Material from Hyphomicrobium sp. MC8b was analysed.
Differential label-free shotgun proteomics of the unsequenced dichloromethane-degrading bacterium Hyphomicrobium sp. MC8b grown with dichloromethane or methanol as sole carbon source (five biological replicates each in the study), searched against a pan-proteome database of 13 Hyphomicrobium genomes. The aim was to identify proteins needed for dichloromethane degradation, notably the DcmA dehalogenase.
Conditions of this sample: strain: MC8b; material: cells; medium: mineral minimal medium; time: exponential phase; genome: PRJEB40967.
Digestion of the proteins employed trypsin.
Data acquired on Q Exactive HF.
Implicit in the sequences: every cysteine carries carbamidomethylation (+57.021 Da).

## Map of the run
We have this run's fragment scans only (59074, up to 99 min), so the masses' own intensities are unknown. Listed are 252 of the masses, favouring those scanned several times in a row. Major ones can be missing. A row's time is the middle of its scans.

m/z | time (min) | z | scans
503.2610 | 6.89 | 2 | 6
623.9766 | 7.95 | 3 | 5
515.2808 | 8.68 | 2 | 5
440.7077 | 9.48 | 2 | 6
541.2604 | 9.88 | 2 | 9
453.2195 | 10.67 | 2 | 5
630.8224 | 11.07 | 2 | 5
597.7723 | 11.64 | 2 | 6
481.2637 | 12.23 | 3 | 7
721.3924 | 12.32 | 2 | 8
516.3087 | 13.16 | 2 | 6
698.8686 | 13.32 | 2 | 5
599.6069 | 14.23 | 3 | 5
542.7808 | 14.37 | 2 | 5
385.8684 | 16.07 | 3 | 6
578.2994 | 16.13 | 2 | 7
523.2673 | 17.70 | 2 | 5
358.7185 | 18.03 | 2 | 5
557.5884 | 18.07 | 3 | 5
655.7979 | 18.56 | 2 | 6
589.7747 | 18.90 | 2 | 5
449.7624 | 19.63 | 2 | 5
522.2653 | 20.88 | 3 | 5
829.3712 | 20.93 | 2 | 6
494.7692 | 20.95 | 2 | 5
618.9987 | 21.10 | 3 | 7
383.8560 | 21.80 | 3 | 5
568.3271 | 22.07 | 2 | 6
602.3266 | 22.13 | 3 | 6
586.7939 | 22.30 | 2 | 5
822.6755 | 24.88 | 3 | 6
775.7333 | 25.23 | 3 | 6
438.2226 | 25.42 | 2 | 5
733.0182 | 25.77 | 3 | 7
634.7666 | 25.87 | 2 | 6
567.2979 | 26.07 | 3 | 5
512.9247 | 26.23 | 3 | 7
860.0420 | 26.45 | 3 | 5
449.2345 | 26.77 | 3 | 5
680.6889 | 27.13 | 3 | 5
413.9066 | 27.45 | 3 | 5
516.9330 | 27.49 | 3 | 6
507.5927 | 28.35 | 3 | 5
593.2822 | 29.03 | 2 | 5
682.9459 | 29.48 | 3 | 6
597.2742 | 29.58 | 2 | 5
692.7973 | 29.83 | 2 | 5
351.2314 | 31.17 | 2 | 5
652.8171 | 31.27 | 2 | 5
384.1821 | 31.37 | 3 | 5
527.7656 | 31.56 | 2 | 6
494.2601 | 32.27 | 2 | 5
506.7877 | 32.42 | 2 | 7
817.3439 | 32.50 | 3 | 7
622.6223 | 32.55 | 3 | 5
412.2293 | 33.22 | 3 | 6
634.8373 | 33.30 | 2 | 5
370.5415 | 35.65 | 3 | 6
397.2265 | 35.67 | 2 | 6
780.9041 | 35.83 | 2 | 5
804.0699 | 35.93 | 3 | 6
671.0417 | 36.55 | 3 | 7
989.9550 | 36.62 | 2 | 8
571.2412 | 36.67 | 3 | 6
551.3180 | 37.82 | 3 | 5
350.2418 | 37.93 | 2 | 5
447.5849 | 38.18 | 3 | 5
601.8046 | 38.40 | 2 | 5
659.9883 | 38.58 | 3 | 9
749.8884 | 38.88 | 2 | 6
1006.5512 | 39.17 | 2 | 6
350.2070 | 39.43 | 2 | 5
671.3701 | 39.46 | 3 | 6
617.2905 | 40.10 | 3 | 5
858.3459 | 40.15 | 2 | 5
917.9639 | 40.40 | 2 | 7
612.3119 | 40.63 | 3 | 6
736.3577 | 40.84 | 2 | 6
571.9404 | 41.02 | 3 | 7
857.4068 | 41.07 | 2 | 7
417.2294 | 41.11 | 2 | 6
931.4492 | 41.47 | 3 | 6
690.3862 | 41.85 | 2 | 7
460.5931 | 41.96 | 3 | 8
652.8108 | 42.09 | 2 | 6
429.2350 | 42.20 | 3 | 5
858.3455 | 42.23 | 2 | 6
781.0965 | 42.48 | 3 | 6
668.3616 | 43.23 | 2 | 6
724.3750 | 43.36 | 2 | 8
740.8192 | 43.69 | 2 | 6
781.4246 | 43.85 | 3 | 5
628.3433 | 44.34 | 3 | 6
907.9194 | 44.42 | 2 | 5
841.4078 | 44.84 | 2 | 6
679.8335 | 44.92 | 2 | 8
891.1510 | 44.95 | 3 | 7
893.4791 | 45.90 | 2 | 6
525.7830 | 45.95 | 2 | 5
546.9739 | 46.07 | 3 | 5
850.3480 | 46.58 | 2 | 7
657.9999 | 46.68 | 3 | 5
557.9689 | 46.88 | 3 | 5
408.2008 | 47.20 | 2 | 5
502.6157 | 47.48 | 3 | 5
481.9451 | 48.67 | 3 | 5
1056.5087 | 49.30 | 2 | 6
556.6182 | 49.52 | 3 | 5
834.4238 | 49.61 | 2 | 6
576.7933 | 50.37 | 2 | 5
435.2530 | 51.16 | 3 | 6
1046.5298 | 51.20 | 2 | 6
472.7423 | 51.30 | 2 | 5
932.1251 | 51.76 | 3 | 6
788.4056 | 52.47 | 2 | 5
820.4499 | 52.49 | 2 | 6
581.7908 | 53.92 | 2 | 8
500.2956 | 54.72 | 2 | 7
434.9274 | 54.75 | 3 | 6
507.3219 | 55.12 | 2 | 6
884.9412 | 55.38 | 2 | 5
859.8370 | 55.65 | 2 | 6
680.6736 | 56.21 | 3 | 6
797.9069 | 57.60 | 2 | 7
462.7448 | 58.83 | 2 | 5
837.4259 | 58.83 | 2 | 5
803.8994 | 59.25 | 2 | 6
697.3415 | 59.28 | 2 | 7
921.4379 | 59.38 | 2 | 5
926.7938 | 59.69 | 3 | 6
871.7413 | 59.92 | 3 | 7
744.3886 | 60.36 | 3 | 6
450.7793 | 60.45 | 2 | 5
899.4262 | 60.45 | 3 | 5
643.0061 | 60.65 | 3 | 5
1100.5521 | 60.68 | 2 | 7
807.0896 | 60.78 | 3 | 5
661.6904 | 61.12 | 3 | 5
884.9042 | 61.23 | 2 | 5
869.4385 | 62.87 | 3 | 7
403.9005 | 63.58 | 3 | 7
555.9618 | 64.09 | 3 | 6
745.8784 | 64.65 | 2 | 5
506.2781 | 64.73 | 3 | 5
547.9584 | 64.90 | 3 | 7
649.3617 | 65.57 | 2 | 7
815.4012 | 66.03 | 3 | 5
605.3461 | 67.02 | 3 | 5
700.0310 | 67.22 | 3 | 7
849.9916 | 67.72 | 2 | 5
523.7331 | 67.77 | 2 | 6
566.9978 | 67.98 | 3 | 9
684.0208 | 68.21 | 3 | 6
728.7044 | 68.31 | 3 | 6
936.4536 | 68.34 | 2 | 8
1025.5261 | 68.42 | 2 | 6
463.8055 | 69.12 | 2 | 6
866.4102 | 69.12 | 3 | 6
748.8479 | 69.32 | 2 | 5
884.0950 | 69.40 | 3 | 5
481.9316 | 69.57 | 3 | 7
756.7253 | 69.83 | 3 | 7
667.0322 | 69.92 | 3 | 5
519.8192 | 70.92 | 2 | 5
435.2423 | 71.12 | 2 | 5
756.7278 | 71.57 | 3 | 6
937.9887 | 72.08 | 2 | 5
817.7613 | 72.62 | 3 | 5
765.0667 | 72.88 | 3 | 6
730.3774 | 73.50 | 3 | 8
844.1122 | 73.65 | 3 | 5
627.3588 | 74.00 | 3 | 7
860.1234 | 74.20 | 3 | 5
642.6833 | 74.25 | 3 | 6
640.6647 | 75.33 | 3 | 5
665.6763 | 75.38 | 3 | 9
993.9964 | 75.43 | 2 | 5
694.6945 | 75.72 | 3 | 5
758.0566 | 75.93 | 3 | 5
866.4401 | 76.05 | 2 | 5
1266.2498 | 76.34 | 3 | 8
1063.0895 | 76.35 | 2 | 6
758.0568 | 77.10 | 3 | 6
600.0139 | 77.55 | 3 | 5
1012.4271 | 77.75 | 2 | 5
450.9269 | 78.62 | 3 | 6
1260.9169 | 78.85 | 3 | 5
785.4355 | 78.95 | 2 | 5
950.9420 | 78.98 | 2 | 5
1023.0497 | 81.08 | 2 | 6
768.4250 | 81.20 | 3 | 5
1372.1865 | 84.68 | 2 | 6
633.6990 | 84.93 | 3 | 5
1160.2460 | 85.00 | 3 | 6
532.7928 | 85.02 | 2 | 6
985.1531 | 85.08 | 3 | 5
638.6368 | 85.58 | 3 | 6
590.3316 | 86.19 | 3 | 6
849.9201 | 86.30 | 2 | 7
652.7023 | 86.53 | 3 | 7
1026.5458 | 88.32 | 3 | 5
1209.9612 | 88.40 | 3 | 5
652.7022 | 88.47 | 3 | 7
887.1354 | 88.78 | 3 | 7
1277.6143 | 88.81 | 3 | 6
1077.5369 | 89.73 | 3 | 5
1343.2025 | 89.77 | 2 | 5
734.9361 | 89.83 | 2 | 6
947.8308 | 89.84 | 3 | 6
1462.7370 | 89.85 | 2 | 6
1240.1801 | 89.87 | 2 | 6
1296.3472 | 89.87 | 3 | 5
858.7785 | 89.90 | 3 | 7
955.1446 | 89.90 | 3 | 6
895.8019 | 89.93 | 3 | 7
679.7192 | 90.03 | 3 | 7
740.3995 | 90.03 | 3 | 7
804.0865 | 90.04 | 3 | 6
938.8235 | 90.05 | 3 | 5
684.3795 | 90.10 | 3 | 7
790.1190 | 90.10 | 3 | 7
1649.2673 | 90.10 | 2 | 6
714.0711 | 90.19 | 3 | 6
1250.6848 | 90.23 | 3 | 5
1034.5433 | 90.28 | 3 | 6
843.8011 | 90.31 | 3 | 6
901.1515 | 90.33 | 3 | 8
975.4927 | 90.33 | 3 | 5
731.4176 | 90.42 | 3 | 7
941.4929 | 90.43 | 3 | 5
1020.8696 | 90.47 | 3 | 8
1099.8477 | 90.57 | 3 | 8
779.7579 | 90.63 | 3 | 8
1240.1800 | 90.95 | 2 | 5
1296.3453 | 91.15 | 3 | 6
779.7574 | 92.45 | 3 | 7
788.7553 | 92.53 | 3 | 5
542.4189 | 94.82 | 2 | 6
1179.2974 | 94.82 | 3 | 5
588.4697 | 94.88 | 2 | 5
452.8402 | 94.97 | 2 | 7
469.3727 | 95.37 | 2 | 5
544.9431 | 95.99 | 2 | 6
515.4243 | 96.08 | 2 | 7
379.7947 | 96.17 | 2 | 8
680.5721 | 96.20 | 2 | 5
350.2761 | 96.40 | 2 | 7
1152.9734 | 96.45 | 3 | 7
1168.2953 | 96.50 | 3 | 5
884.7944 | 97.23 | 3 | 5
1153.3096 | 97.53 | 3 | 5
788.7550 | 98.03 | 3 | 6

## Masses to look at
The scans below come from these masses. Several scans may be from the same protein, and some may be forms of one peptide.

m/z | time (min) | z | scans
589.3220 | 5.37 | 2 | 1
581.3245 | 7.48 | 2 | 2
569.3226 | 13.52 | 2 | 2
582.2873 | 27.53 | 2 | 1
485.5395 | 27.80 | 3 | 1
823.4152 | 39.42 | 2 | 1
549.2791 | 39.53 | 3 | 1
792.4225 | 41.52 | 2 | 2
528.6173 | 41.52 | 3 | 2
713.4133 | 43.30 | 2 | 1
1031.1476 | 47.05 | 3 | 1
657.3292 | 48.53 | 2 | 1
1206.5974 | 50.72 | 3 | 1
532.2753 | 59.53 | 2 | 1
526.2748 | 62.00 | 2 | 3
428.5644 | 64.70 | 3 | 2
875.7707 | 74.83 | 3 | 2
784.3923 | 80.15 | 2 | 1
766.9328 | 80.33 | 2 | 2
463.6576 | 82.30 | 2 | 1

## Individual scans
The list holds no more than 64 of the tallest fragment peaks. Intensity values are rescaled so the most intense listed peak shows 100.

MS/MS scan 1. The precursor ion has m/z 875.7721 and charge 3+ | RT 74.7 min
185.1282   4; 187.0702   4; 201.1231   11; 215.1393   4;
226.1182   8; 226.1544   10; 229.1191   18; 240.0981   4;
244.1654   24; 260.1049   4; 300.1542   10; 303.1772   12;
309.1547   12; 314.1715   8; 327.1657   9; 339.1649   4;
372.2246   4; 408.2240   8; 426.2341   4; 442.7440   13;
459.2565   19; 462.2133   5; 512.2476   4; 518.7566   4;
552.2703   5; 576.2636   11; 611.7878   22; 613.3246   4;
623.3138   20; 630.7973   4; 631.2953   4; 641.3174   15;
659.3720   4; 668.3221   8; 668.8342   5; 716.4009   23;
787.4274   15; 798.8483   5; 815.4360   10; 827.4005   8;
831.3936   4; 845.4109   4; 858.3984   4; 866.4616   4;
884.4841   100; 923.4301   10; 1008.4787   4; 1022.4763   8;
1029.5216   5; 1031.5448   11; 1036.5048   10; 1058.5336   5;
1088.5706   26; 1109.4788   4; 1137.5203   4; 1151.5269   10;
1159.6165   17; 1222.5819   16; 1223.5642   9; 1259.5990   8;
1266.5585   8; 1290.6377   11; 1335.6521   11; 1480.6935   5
ID: LDEKNHDAIDALMAGFPAGTVSGAPK (0.99)
Source protein: Anthranilate synthase component 1 (trpE, A0A1I7NWA3, Hyphomicrobium facile)
What each peak is:
185.1282: AI internal
187.0702: DA internal
201.1231: a2
226.1182: PAG internal
226.1544: y2-H2O
229.1191: b2
244.1654: y2
260.1049: MAG internal
300.1542: DAI internal
327.1657: PAGT internal
372.2246: y4
426.2341: PAGTV internal
442.7440: y10 2+
459.2565: y5
462.2133: b8 2+
518.7566: b9 2+
576.2636: b10 2+
611.7878: b11 2+
659.3720: y7
668.3221: b12 2+
716.4009: y8
787.4274: y9
866.4616: y10-H2O
884.4841: y10
923.4301: b8
1031.5448: y11
1036.5048: b9
1088.5706: y12
1151.5269: b10
1159.6165: y13
1222.5819: b11
1290.6377: y14
1335.6521: b12

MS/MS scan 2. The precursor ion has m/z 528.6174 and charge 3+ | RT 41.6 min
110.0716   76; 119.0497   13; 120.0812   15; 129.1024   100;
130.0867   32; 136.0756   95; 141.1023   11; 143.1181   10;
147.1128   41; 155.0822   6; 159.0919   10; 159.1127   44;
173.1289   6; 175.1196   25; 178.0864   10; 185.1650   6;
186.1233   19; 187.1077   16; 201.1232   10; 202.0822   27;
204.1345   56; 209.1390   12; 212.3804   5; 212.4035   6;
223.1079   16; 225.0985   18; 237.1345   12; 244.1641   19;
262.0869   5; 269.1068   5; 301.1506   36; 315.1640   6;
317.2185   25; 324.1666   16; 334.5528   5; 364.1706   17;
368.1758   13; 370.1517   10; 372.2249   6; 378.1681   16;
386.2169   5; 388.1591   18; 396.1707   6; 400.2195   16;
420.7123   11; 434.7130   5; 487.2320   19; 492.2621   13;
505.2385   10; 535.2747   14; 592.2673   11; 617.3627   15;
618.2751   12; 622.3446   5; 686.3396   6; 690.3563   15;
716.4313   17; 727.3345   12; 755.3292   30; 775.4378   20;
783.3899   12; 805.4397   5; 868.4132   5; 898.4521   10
ID: YSHVMHIVSNVIGK (0.99)
Source protein: Anthranilate synthase component 1 (trpE, A0A1I7NWA3, Hyphomicrobium facile)
What each peak is:
110.0716: H immonium
129.1024: y1-H2O
130.0867: y1-NH3
136.0756: Y immonium
147.1128: y1
159.1127: y3 2+
186.1233: y2-H2O
187.1077: y2-NH3
202.0822: SN internal
204.1345: y2
209.1390: HV-CO internal
223.1079: a2
225.0985: SH internal
237.1345: HV internal
269.1068: MH internal
301.1506: VSN internal
317.2185: y3
324.1666: SHV internal
368.1758: HVM internal
370.1517: b3-H2O
378.1681: b6 2+
388.1591: b3
400.2195: VSNV internal
434.7130: b7 2+
487.2320: b4
617.3627: y6
618.2751: b5
716.4313: y7
727.3345: a6
755.3292: b6
868.4132: b7

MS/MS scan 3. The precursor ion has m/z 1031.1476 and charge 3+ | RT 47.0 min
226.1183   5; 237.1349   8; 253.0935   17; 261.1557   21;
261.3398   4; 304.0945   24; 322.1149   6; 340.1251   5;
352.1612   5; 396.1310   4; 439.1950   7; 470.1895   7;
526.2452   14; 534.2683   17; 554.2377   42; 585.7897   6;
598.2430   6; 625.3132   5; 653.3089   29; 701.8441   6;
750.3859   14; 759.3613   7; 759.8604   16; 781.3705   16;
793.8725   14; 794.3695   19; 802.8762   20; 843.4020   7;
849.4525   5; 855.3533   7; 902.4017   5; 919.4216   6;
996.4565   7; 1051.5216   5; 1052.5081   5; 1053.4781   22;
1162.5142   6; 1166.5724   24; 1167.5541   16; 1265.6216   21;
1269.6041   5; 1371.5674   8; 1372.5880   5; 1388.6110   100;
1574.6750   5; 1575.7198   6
ID: DGMIHVQAGAGIVHDSIPENEQQECINK isolated at M+2 (0.75); DGMIHVQ[Deamidated]AGAGIVHDSIPENEQQECINK isolated at M+1 (0.15)
Source protein: Anthranilate synthase component 1 (trpE, A0A1I7NWA3, Hyphomicrobium facile)
What each peak is (first sequence):
237.1349: HV internal
253.0935: HD internal
261.1557: y2
304.0945: b3
322.1149: HDS-H2O internal
340.1251: HDS internal
352.1612: VHD internal
439.1950: VHDS internal
470.1895: PENE internal
526.2452: a5
534.2683: y4
554.2377: b5
598.2430: PENEQ internal
625.3132: b13 2+
653.3089: b6
781.3705: b7
902.4017: y7-NH3
919.4216: y7
1162.5142: y9
1269.6041: b24-H2O 2+
1371.5674: y11-NH3
1388.6110: y11

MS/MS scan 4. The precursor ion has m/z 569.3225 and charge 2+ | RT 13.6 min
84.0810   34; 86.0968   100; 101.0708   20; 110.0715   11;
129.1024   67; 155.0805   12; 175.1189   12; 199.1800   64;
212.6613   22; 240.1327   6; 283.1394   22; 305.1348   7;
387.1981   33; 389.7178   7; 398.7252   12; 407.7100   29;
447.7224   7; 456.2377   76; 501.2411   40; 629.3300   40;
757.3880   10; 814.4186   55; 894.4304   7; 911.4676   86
ID: LLPGQKNPRD (0.99)
Source protein: Cell pole-organizing protein PopZ (SAMN04488557_1835, A0A1I7NEK7, Hyphomicrobium facile)
What each peak is:
84.0810: K-NH3 immonium
86.0968: L/I immonium
101.0708: Q immonium
155.0805: PG internal
199.1800: a2
283.1394: PGQ internal
387.1981: y3
407.7100: y7 2+
447.7224: y8-NH3 2+
456.2377: y8 2+
501.2411: y4
629.3300: y5
757.3880: y6
814.4186: y7
894.4304: y8-NH3
911.4676: y8

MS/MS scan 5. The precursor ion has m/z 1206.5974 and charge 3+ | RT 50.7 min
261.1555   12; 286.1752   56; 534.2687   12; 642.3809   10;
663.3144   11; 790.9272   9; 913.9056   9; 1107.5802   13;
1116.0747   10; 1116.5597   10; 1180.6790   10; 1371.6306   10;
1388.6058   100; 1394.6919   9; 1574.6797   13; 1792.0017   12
ID: TAIVKDGMIHVQSGAGIVHDSIPENEQQECINK (0.50)
What each peak is:
261.1555: y2
286.1752: b3
534.2687: y4
663.3144: y5
1388.6058: y11

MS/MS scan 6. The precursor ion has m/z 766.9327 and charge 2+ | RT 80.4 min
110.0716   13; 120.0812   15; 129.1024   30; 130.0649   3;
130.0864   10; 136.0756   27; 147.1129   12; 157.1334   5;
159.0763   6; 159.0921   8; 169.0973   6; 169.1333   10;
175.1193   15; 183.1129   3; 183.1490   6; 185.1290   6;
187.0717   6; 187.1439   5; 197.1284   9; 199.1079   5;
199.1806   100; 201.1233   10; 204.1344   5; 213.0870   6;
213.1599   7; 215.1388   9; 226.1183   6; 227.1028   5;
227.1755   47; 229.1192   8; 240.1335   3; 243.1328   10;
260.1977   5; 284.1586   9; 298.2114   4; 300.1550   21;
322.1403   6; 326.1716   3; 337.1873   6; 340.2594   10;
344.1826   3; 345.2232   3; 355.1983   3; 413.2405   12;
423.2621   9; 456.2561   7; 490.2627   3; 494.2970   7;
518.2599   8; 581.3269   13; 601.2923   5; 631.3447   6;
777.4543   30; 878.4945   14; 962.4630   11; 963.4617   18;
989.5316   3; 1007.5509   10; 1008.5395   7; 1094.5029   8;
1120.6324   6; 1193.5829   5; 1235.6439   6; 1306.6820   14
ID: LIADLETPVSAYLK (0.99)
Source protein: Anthranilate synthase component 1 (trpE, A0A1I7NWA3, Hyphomicrobium facile)
What each peak is:
129.1024: y1-H2O
130.0864: y1-NH3
136.0756: Y immonium
147.1129: y1
157.1334: IA-CO internal
159.0763: SA internal
169.1333: PV-CO internal
185.1290: IA internal
187.0717: AD internal
197.1284: PV internal
199.1079: TP internal
199.1806: a2
201.1233: DL-CO internal
215.1388: LE-CO internal
227.1755: b2
229.1192: DL internal
243.1328: LE internal
260.1977: y2
284.1586: PVS internal
298.2114: b3
300.1550: IAD internal
322.1403: SAY internal
326.1716: LET-H2O internal
344.1826: LET internal
355.1983: PVSA internal
413.2405: b4
423.2621: y3
494.2970: y4
518.2599: PVSAY internal
581.3269: y5
631.3447: PVSAYL internal
777.4543: y7
878.4945: y8
989.5316: y9-H2O
1007.5509: y9
1120.6324: y10
1235.6439: y11
1306.6820: y12

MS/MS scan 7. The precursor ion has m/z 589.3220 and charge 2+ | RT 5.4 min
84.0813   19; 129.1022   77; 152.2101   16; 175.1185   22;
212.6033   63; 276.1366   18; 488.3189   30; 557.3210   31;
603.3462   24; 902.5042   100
ID: M[Oxidation]KGNKDVITR (0.90)
Source protein: Bacterioferritin (HYPDE_36588, N0B614, Hyphomicrobium denitrificans)
What each peak is:
84.0813: K-NH3 immonium
175.1185: y1
276.1366: b2
488.3189: y4
557.3210: prec-CH4SO 2+
603.3462: y5
902.5042: y8

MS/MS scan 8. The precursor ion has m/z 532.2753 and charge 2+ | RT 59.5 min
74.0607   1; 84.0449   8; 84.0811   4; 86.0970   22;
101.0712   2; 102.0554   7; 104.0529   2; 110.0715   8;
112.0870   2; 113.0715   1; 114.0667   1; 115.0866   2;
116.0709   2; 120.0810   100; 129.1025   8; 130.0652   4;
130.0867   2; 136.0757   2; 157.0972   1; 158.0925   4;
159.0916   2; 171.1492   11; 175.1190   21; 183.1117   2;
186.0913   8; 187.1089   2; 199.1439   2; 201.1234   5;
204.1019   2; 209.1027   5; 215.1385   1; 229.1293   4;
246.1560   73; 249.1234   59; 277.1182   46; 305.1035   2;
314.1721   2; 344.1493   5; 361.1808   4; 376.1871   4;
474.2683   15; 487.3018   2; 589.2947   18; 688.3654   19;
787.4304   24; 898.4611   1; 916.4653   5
ID: FEVVDLDGR[Methyl] (0.25); FEVVDLD[Methyl]GR (0.15)
Source protein: Putative hemolysin (SAMN04488557_1585, A0A1I7NCJ5, Hyphomicrobium facile), if the peptide is right
What each peak is (first sequence):
84.0449: E-H2O immonium
86.0970: L/I immonium
102.0554: E immonium
120.0810: F immonium
171.1492: VV-CO internal
199.1439: VV internal
229.1293: y2-NH3
246.1560: y2
249.1234: a2
277.1182: b2
314.1721: VVD internal
361.1808: y3
376.1871: b3
474.2683: y4
589.2947: y5
688.3654: y6
787.4304: y7
898.4611: y8-H2O
916.4653: y8

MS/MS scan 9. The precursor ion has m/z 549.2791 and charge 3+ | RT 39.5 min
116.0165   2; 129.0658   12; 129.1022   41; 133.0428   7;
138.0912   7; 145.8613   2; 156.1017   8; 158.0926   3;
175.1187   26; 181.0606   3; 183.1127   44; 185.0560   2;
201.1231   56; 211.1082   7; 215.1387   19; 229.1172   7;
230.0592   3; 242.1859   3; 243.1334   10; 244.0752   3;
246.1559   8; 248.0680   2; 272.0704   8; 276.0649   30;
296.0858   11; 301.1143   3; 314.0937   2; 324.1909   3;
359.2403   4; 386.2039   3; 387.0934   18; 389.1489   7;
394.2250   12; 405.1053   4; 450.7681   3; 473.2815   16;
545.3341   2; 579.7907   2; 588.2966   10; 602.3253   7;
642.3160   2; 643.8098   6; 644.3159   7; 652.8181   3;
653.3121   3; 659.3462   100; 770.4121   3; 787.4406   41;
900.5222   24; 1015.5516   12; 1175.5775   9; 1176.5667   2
ID: EVLECDLKGENIAR (0.99)
Source protein: Bacterioferritin (HYPDE_36588, N0B614, Hyphomicrobium denitrificans)
What each peak is:
133.0428: C(cam) immonium
158.0926: y1-NH3
175.1187: y1
201.1231: a2
211.1082: b2-H2O
215.1387: LE-CO internal
229.1172: b2
242.1859: LK internal
243.1334: LE internal
246.1559: y2
248.0680: CD-CO internal
276.0649: CD internal
301.1143: GEN internal
324.1909: b3-H2O
359.2403: y3
387.0934: ECD-H2O internal
389.1489: CDL internal
394.2250: y7 2+
405.1053: ECD internal
450.7681: y8 2+
473.2815: y4
588.2966: y10 2+
602.3253: y5
642.3160: y6-NH3
643.8098: y11-H2O 2+
644.3159: y11-H2O 2+ iso1
652.8181: y11 2+
659.3462: y6
770.4121: y7-NH3
787.4406: y7
900.5222: y8
1015.5516: y9
1175.5775: y10

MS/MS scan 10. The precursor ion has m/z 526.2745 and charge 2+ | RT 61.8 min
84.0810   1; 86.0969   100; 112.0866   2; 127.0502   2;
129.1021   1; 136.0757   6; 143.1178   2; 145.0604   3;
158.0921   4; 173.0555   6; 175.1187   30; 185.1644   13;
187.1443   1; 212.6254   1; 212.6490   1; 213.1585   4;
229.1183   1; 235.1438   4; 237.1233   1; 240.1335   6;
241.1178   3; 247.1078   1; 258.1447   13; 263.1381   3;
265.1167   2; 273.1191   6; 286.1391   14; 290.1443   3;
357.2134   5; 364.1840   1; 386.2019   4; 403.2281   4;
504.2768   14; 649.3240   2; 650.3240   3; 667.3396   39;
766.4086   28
ID: SAVDYLLDR (0.45)
Source protein: Uncharacterized protein (HYPDE_27748, N0B171, Hyphomicrobium denitrificans), if the peptide is right
What each peak is:
86.0969: L/I immonium
112.0866: R-NH3 immonium
136.0757: Y immonium
158.0921: y1-NH3
175.1187: y1
229.1183: LD internal
240.1335: b3-H2O
258.1447: b3
273.1191: y2-NH3
286.1391: AVD internal
290.1443: y2
386.2019: y3-NH3
403.2281: y3
649.3240: b6

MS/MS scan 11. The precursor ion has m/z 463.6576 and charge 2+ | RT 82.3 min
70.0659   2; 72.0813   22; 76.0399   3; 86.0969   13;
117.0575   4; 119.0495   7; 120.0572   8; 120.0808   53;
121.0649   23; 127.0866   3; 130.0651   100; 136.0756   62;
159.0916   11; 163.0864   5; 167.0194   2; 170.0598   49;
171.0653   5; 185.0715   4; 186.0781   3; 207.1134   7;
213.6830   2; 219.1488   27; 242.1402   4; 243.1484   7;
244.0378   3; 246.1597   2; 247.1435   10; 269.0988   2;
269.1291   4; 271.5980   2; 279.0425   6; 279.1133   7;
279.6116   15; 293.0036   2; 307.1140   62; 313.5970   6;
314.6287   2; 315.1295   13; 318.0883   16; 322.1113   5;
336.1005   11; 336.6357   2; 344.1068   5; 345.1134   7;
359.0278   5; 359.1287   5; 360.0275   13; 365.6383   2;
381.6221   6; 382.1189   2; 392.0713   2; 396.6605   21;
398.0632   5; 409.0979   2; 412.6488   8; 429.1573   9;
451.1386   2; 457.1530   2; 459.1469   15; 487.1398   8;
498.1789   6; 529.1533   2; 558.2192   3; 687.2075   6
ID: unidentified

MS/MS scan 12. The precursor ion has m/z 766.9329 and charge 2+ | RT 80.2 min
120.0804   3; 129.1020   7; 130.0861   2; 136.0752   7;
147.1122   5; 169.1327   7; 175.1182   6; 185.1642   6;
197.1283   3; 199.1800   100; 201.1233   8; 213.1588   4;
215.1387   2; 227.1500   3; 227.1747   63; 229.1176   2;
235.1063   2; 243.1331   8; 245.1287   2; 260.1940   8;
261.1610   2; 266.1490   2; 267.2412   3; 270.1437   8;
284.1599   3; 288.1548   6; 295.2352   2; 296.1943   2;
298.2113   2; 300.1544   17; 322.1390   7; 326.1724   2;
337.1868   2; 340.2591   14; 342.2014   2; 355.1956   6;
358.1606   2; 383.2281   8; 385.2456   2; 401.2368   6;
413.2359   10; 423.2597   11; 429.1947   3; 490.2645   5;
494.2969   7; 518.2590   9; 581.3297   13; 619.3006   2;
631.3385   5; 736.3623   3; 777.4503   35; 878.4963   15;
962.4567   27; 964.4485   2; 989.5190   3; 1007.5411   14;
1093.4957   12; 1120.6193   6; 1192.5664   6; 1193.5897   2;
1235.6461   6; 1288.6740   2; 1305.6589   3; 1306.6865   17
Same precursor as scan 6 and at about the same time. Shared peaks include scan 6's y4, y5, y7, y8, y9, y10, y11 and y12.
ID: LIADLETPVSAYLK (0.99)
Source protein: Anthranilate synthase component 1 (trpE, A0A1I7NWA3, Hyphomicrobium facile)
What each peak is:
129.1020: y1-H2O
130.0861: y1-NH3
136.0752: Y immonium
147.1122: y1
169.1327: PV-CO internal
197.1283: PV internal
199.1800: a2
201.1233: DL-CO internal
215.1387: LE-CO internal
227.1747: b2
229.1176: DL internal
235.1063: AY internal
243.1331: LE internal
260.1940: y2
266.1490: PVS-H2O internal
284.1599: PVS internal
298.2113: b3
300.1544: IAD internal
322.1390: SAY internal
355.1956: PVSA internal
358.1606: DLE internal
385.2456: a4
413.2359: b4
423.2597: y3
429.1947: ADLE internal
494.2969: y4
518.2590: PVSAY internal
581.3297: y5
777.4503: y7
878.4963: y8
989.5190: y9-H2O
1007.5411: y9
1120.6193: y10
1235.6461: y11
1288.6740: y12-H2O
1306.6865: y12
Apparently also in the isolation window: LILVMPETMSIER/2 at m/z 766.41, with y1 175.1182, b3 340.2591, y6 736.3623, y8 962.4567, y9 1093.4957, y10 1192.5664, y11 1305.6589

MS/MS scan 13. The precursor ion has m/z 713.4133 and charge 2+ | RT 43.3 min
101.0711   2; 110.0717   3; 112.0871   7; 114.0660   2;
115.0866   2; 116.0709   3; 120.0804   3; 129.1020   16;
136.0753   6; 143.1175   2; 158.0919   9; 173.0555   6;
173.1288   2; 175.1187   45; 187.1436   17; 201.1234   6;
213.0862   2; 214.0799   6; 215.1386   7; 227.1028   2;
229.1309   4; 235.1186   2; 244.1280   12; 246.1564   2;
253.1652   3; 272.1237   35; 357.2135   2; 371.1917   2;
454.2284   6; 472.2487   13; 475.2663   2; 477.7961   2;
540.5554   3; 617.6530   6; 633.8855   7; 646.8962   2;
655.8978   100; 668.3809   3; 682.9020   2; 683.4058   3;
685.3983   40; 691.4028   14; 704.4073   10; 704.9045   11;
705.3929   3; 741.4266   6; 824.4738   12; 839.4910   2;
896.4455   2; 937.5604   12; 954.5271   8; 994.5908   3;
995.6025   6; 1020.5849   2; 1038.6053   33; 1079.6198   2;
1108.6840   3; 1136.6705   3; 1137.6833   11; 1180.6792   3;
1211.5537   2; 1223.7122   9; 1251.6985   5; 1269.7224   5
ID: DGVVTIRPIAGTAR (0.99)
Source protein: a variant or close relative of Anthranilate synthase component 1 (trpE, A0A1I7NWA3, Hyphomicrobium facile)
What each peak is:
112.0871: R-NH3 immonium
158.0919: y1-NH3
173.0555: b2
173.1288: VT-CO internal
175.1187: y1
187.1436: TI-CO internal
201.1234: VT internal
215.1386: TI internal
229.1309: y2-NH3
244.1280: a3
246.1564: y2
272.1237: b3
357.2135: GVVT internal
371.1917: b4
454.2284: b5-H2O
475.2663: y5
477.7961: y9 2+
646.8962: y13-H2O 2+
655.8978: y13 2+
685.3983: y7
704.4073: prec-H2O 2+
704.9045: prec-NH3 2+
741.4266: b7
824.4738: y8-NH3
937.5604: y9-NH3
1038.6053: y10-NH3
1079.6198: b11
1137.6833: y11-NH3
1180.6792: b12
1223.7122: a13
1251.6985: b13

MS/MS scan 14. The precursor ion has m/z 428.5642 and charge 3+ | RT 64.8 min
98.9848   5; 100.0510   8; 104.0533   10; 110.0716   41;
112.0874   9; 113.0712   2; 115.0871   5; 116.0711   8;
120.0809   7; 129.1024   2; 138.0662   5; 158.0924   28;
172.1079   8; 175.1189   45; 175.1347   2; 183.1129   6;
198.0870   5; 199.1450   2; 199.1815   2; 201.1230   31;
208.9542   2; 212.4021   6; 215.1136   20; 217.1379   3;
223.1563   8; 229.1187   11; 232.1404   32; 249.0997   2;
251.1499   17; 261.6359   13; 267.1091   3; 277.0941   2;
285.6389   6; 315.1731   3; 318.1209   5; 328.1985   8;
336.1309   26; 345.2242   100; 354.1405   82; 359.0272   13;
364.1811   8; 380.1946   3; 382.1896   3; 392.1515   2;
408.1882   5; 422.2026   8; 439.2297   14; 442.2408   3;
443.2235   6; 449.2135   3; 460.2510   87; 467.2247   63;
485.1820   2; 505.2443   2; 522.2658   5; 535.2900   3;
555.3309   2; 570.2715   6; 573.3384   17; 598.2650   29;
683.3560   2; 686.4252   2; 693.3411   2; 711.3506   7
ID: SEHLMLLDLGR (0.99)
Source protein: Anthranilate synthase component 1 (trpE, A0A1I7NWA3, Hyphomicrobium facile)
What each peak is:
104.0533: M immonium
110.0716: H immonium
112.0874: R-NH3 immonium
158.0924: y1-NH3
175.1189: y1
201.1230: LD-CO internal
215.1136: y2-NH3
223.1563: HL-CO internal
229.1187: LD internal
232.1404: y2
249.0997: EH-H2O internal
251.1499: HL internal
267.1091: EH internal
328.1985: y3-NH3
336.1309: b3-H2O
345.2242: y3
354.1405: b3
380.1946: EHL internal
382.1896: HLM internal
439.2297: a4
442.2408: y4-H2O
443.2235: y4-NH3
449.2135: b4-H2O
460.2510: y4
467.2247: b4
570.2715: a5
573.3384: y5
598.2650: b5
683.3560: a6
686.4252: y6
693.3411: b6-H2O
711.3506: b6

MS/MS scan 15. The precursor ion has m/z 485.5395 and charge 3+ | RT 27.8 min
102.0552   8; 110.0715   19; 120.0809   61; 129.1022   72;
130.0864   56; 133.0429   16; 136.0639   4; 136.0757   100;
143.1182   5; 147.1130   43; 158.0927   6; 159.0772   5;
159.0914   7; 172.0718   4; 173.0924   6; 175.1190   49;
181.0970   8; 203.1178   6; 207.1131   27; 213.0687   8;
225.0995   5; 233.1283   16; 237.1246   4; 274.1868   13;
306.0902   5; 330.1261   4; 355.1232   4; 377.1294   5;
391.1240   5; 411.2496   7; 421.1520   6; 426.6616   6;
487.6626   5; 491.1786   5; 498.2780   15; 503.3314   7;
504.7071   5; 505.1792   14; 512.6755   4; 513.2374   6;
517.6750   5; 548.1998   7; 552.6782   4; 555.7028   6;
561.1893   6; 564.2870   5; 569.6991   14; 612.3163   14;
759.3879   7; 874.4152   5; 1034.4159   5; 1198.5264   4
ID: CPYCDFNSHVR (0.90)
Source protein: Heme chaperone HemW (SAMN04488557_3391, A0A1I7NTA7, Hyphomicrobium facile)
What each peak is:
110.0715: H immonium
120.0809: F immonium
133.0429: a1
136.0757: Y immonium
158.0927: y1-NH3
175.1190: y1
225.0995: SH internal
274.1868: y2
411.2496: y3
421.1520: b3
498.2780: y4
612.3163: y5
759.3879: y6
874.4152: y7

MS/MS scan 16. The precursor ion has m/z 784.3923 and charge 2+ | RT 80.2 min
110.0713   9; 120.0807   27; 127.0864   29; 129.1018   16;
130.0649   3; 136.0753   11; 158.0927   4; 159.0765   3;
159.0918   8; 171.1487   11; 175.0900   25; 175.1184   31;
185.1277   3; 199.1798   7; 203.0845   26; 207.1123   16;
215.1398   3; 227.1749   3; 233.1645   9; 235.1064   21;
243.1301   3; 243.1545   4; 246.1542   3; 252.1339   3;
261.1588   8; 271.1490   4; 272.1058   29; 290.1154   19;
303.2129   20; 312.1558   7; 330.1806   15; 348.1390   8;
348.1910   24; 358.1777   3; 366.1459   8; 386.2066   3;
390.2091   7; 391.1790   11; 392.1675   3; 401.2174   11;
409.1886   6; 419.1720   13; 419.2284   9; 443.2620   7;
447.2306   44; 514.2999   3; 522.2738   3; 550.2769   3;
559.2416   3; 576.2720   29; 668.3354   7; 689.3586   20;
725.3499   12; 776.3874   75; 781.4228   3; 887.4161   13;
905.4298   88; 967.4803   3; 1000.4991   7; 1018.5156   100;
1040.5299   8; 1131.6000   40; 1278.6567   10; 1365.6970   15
ID: unknown

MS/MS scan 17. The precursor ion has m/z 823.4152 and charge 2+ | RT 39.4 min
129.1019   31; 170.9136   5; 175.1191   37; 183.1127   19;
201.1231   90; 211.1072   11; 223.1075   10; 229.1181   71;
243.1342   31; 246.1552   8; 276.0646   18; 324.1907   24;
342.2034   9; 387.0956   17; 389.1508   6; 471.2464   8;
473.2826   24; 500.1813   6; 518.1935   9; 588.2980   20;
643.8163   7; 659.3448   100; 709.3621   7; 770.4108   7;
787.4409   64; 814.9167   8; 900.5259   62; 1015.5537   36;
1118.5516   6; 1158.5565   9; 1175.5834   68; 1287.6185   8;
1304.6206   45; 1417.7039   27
Same neutral mass as scan 9, in a different charge state and at about the same time. Recurring here: that scan's y2, y4, y6, y7, y8, y9, y10 and y10 2+.
ID: EVLECDLKGENIAR (0.99)
Source protein: Bacterioferritin (HYPDE_36588, N0B614, Hyphomicrobium denitrificans)
What each peak is:
175.1191: y1
201.1231: a2
211.1072: b2-H2O
229.1181: b2
243.1342: LE internal
246.1552: y2
276.0646: CD internal
324.1907: b3-H2O
342.2034: b3
389.1508: CDL internal
471.2464: b4
473.2826: y4
518.1935: LECD internal
588.2980: y10 2+
643.8163: y11-H2O 2+
659.3448: y6
709.3621: y12 2+
770.4108: y7-NH3
787.4409: y7
814.9167: prec-NH3 2+
900.5259: y8
1015.5537: y9
1158.5565: y10-NH3
1175.5834: y10
1287.6185: y11-NH3
1304.6206: y11
1417.7039: y12

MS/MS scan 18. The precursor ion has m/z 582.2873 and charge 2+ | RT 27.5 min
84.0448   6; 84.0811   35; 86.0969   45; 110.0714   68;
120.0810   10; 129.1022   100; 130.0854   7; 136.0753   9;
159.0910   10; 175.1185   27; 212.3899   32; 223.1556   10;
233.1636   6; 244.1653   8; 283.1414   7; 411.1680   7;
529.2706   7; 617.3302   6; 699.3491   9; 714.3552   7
ID: not identified

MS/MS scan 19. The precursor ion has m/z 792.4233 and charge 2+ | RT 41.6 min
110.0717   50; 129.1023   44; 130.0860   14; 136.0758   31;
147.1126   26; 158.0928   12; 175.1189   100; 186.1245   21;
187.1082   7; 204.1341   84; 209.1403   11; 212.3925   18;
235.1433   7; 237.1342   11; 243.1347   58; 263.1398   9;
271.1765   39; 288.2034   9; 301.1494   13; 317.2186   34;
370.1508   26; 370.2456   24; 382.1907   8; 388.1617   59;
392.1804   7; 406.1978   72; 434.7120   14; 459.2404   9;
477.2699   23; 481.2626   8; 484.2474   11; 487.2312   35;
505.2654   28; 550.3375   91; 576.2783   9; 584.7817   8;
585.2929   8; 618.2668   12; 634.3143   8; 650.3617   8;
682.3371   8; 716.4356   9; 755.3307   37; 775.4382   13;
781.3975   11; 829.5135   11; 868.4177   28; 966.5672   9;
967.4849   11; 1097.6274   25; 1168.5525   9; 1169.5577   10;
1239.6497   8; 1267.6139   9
The same neutral mass as scan 2, at another charge and at about the same time. Recurring here: scan 2's b5, b6, b7, b7 2+, y1, y2, y3 and y7.
ID: YSHVMHIVSNVIGK (0.99)
Source protein: Anthranilate synthase component 1 (trpE, A0A1I7NWA3, Hyphomicrobium facile)
What each peak is:
110.0717: H immonium
129.1023: y1-H2O
130.0860: y1-NH3
136.0758: Y immonium
147.1126: y1
186.1245: y2-H2O
187.1082: y2-NH3
204.1341: y2
209.1403: HV-CO internal
237.1342: HV internal
301.1494: VSN internal
317.2186: y3
370.1508: b3-H2O
382.1907: MHI internal
388.1617: b3
434.7120: b7 2+
481.2626: VMHI internal
484.2474: b8 2+
487.2312: b4
576.2783: b10-NH3 2+
584.7817: b10 2+
618.2668: b5
634.3143: b11 2+
682.3371: b12-NH3 2+
716.4356: y7
755.3307: b6
829.5135: y8
868.4177: b7
966.5672: y9
967.4849: b8
1097.6274: y10
1168.5525: b10
1169.5577: b10 iso1
1267.6139: b11

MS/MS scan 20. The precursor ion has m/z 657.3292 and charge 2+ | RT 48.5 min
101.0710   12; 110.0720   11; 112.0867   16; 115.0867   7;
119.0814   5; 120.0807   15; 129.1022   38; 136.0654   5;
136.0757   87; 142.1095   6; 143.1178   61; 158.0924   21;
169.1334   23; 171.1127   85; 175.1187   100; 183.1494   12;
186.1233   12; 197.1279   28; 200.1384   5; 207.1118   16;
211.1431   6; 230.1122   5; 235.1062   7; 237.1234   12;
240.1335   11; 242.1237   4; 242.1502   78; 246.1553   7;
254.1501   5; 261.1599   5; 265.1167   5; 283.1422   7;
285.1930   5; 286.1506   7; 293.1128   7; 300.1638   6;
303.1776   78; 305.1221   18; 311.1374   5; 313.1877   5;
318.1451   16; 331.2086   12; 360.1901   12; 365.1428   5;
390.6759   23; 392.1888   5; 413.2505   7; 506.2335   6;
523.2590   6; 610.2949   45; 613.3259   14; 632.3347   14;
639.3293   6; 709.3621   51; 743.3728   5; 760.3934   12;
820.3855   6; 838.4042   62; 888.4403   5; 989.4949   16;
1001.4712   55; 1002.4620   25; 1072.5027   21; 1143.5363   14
ID: GLAAYEVSNYAR (0.99)
Source protein: Heme chaperone HemW (SAMN04488557_3391, A0A1I7NTA7, Hyphomicrobium facile)
What each peak is:
112.0867: R-NH3 immonium
136.0757: Y immonium
143.1178: a2
158.0924: y1-NH3
171.1127: b2
175.1187: y1
207.1118: AY-CO internal
235.1062: AY internal
242.1502: b3
246.1553: y2
265.1167: YE-CO internal
285.1930: a4
293.1128: YE internal
313.1877: b4
365.1428: SNY internal
392.1888: y3-NH3
506.2335: y4-NH3
523.2590: y4
610.2949: y5
709.3621: y6
820.3855: y7-H2O
838.4042: y7
1001.4712: y8
1072.5027: y9
1143.5363: y10

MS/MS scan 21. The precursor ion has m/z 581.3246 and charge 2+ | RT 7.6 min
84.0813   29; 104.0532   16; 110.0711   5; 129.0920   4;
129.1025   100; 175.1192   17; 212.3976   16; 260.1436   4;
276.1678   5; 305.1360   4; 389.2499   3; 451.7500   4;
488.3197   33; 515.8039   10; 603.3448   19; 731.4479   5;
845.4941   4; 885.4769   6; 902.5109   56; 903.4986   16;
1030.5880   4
Against scan 7, this peptide measures about 15.99 Da lighter. Recurring here: that scan's y1, y4, y5 and y8. Moved by the same mass: scan 7's b2 to 260.1436.
ID: MKGNKDVITR (0.99)
Source protein: Bacterioferritin (HYPDE_36588, N0B614, Hyphomicrobium denitrificans)
What each peak is:
84.0813: K-NH3 immonium
104.0532: M immonium
175.1192: y1
260.1436: b2
276.1678: y2
389.2499: y3
451.7500: y8 2+
488.3197: y4
515.8039: y9 2+
603.3448: y5
731.4479: y6
845.4941: y7
885.4769: y8-NH3
902.5109: y8
1030.5880: y9

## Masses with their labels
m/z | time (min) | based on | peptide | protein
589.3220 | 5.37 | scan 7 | M[Oxidation]KGNKDVITR | Bacterioferritin (N0B614)
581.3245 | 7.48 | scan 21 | MKGNKDVITR | Bacterioferritin (N0B614)
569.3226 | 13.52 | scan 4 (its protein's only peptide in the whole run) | LLPGQKNPRD | Cell pole-organizing protein PopZ (A0A1I7NEK7) (rests on one peptide)
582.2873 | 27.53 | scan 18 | no label | -
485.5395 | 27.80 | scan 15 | CPYCDFNSHVR | Heme chaperone HemW (A0A1I7NTA7)
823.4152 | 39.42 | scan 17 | EVLECDLKGENIAR | Bacterioferritin (N0B614)
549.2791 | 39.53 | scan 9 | EVLECDLKGENIAR | Bacterioferritin (N0B614)
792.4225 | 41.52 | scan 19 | YSHVMHIVSNVIGK | trpE
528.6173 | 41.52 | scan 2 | YSHVMHIVSNVIGK | trpE
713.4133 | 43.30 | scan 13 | DGVVTIRPIAGTAR | a variant or close relative of trpE
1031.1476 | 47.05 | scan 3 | DGMIHVQAGAGIVHDSIPENEQQECINK isolated at M+2 (uncertain) | trpE
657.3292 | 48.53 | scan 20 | GLAAYEVSNYAR | Heme chaperone HemW (A0A1I7NTA7)
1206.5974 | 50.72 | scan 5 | TAIVKDGMIHVQSGAGIVHDSIPENEQQECINK (uncertain) | -
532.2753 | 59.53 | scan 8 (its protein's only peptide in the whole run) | FEVVDLDGR[Methyl] (only a guess) | Putative hemolysin (A0A1I7NCJ5), if the peptide is right (rests on one peptide)
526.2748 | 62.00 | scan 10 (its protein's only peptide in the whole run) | SAVDYLLDR (only a guess) | Uncharacterized protein (N0B171), if the peptide is right (rests on one peptide)
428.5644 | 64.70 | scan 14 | SEHLMLLDLGR | trpE
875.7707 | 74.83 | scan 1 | LDEKNHDAIDALMAGFPAGTVSGAPK | trpE
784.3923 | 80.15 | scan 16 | no label | -
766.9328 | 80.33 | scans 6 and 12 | LIADLETPVSAYLK | trpE
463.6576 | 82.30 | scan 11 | no label | -

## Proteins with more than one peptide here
- Scans 1, 2, 3, 6, 12, 13, 14 and 19: 6 peptides of Anthranilate synthase component 1 (trpE, A0A1I7NWA3, Hyphomicrobium facile) or of its close relatives.
- Scans 7, 9, 17 and 21: 2 peptides of Bacterioferritin (HYPDE_36588, N0B614, Hyphomicrobium denitrificans). These scans cover residues 1-10 and 85-98 of its 163 residues.
- Scans 15 and 20: 2 peptides of Heme chaperone HemW (SAMN04488557_3391, A0A1I7NTA7, Hyphomicrobium facile). These scans cover residues 21-31 and 236-247 of its 439 residues.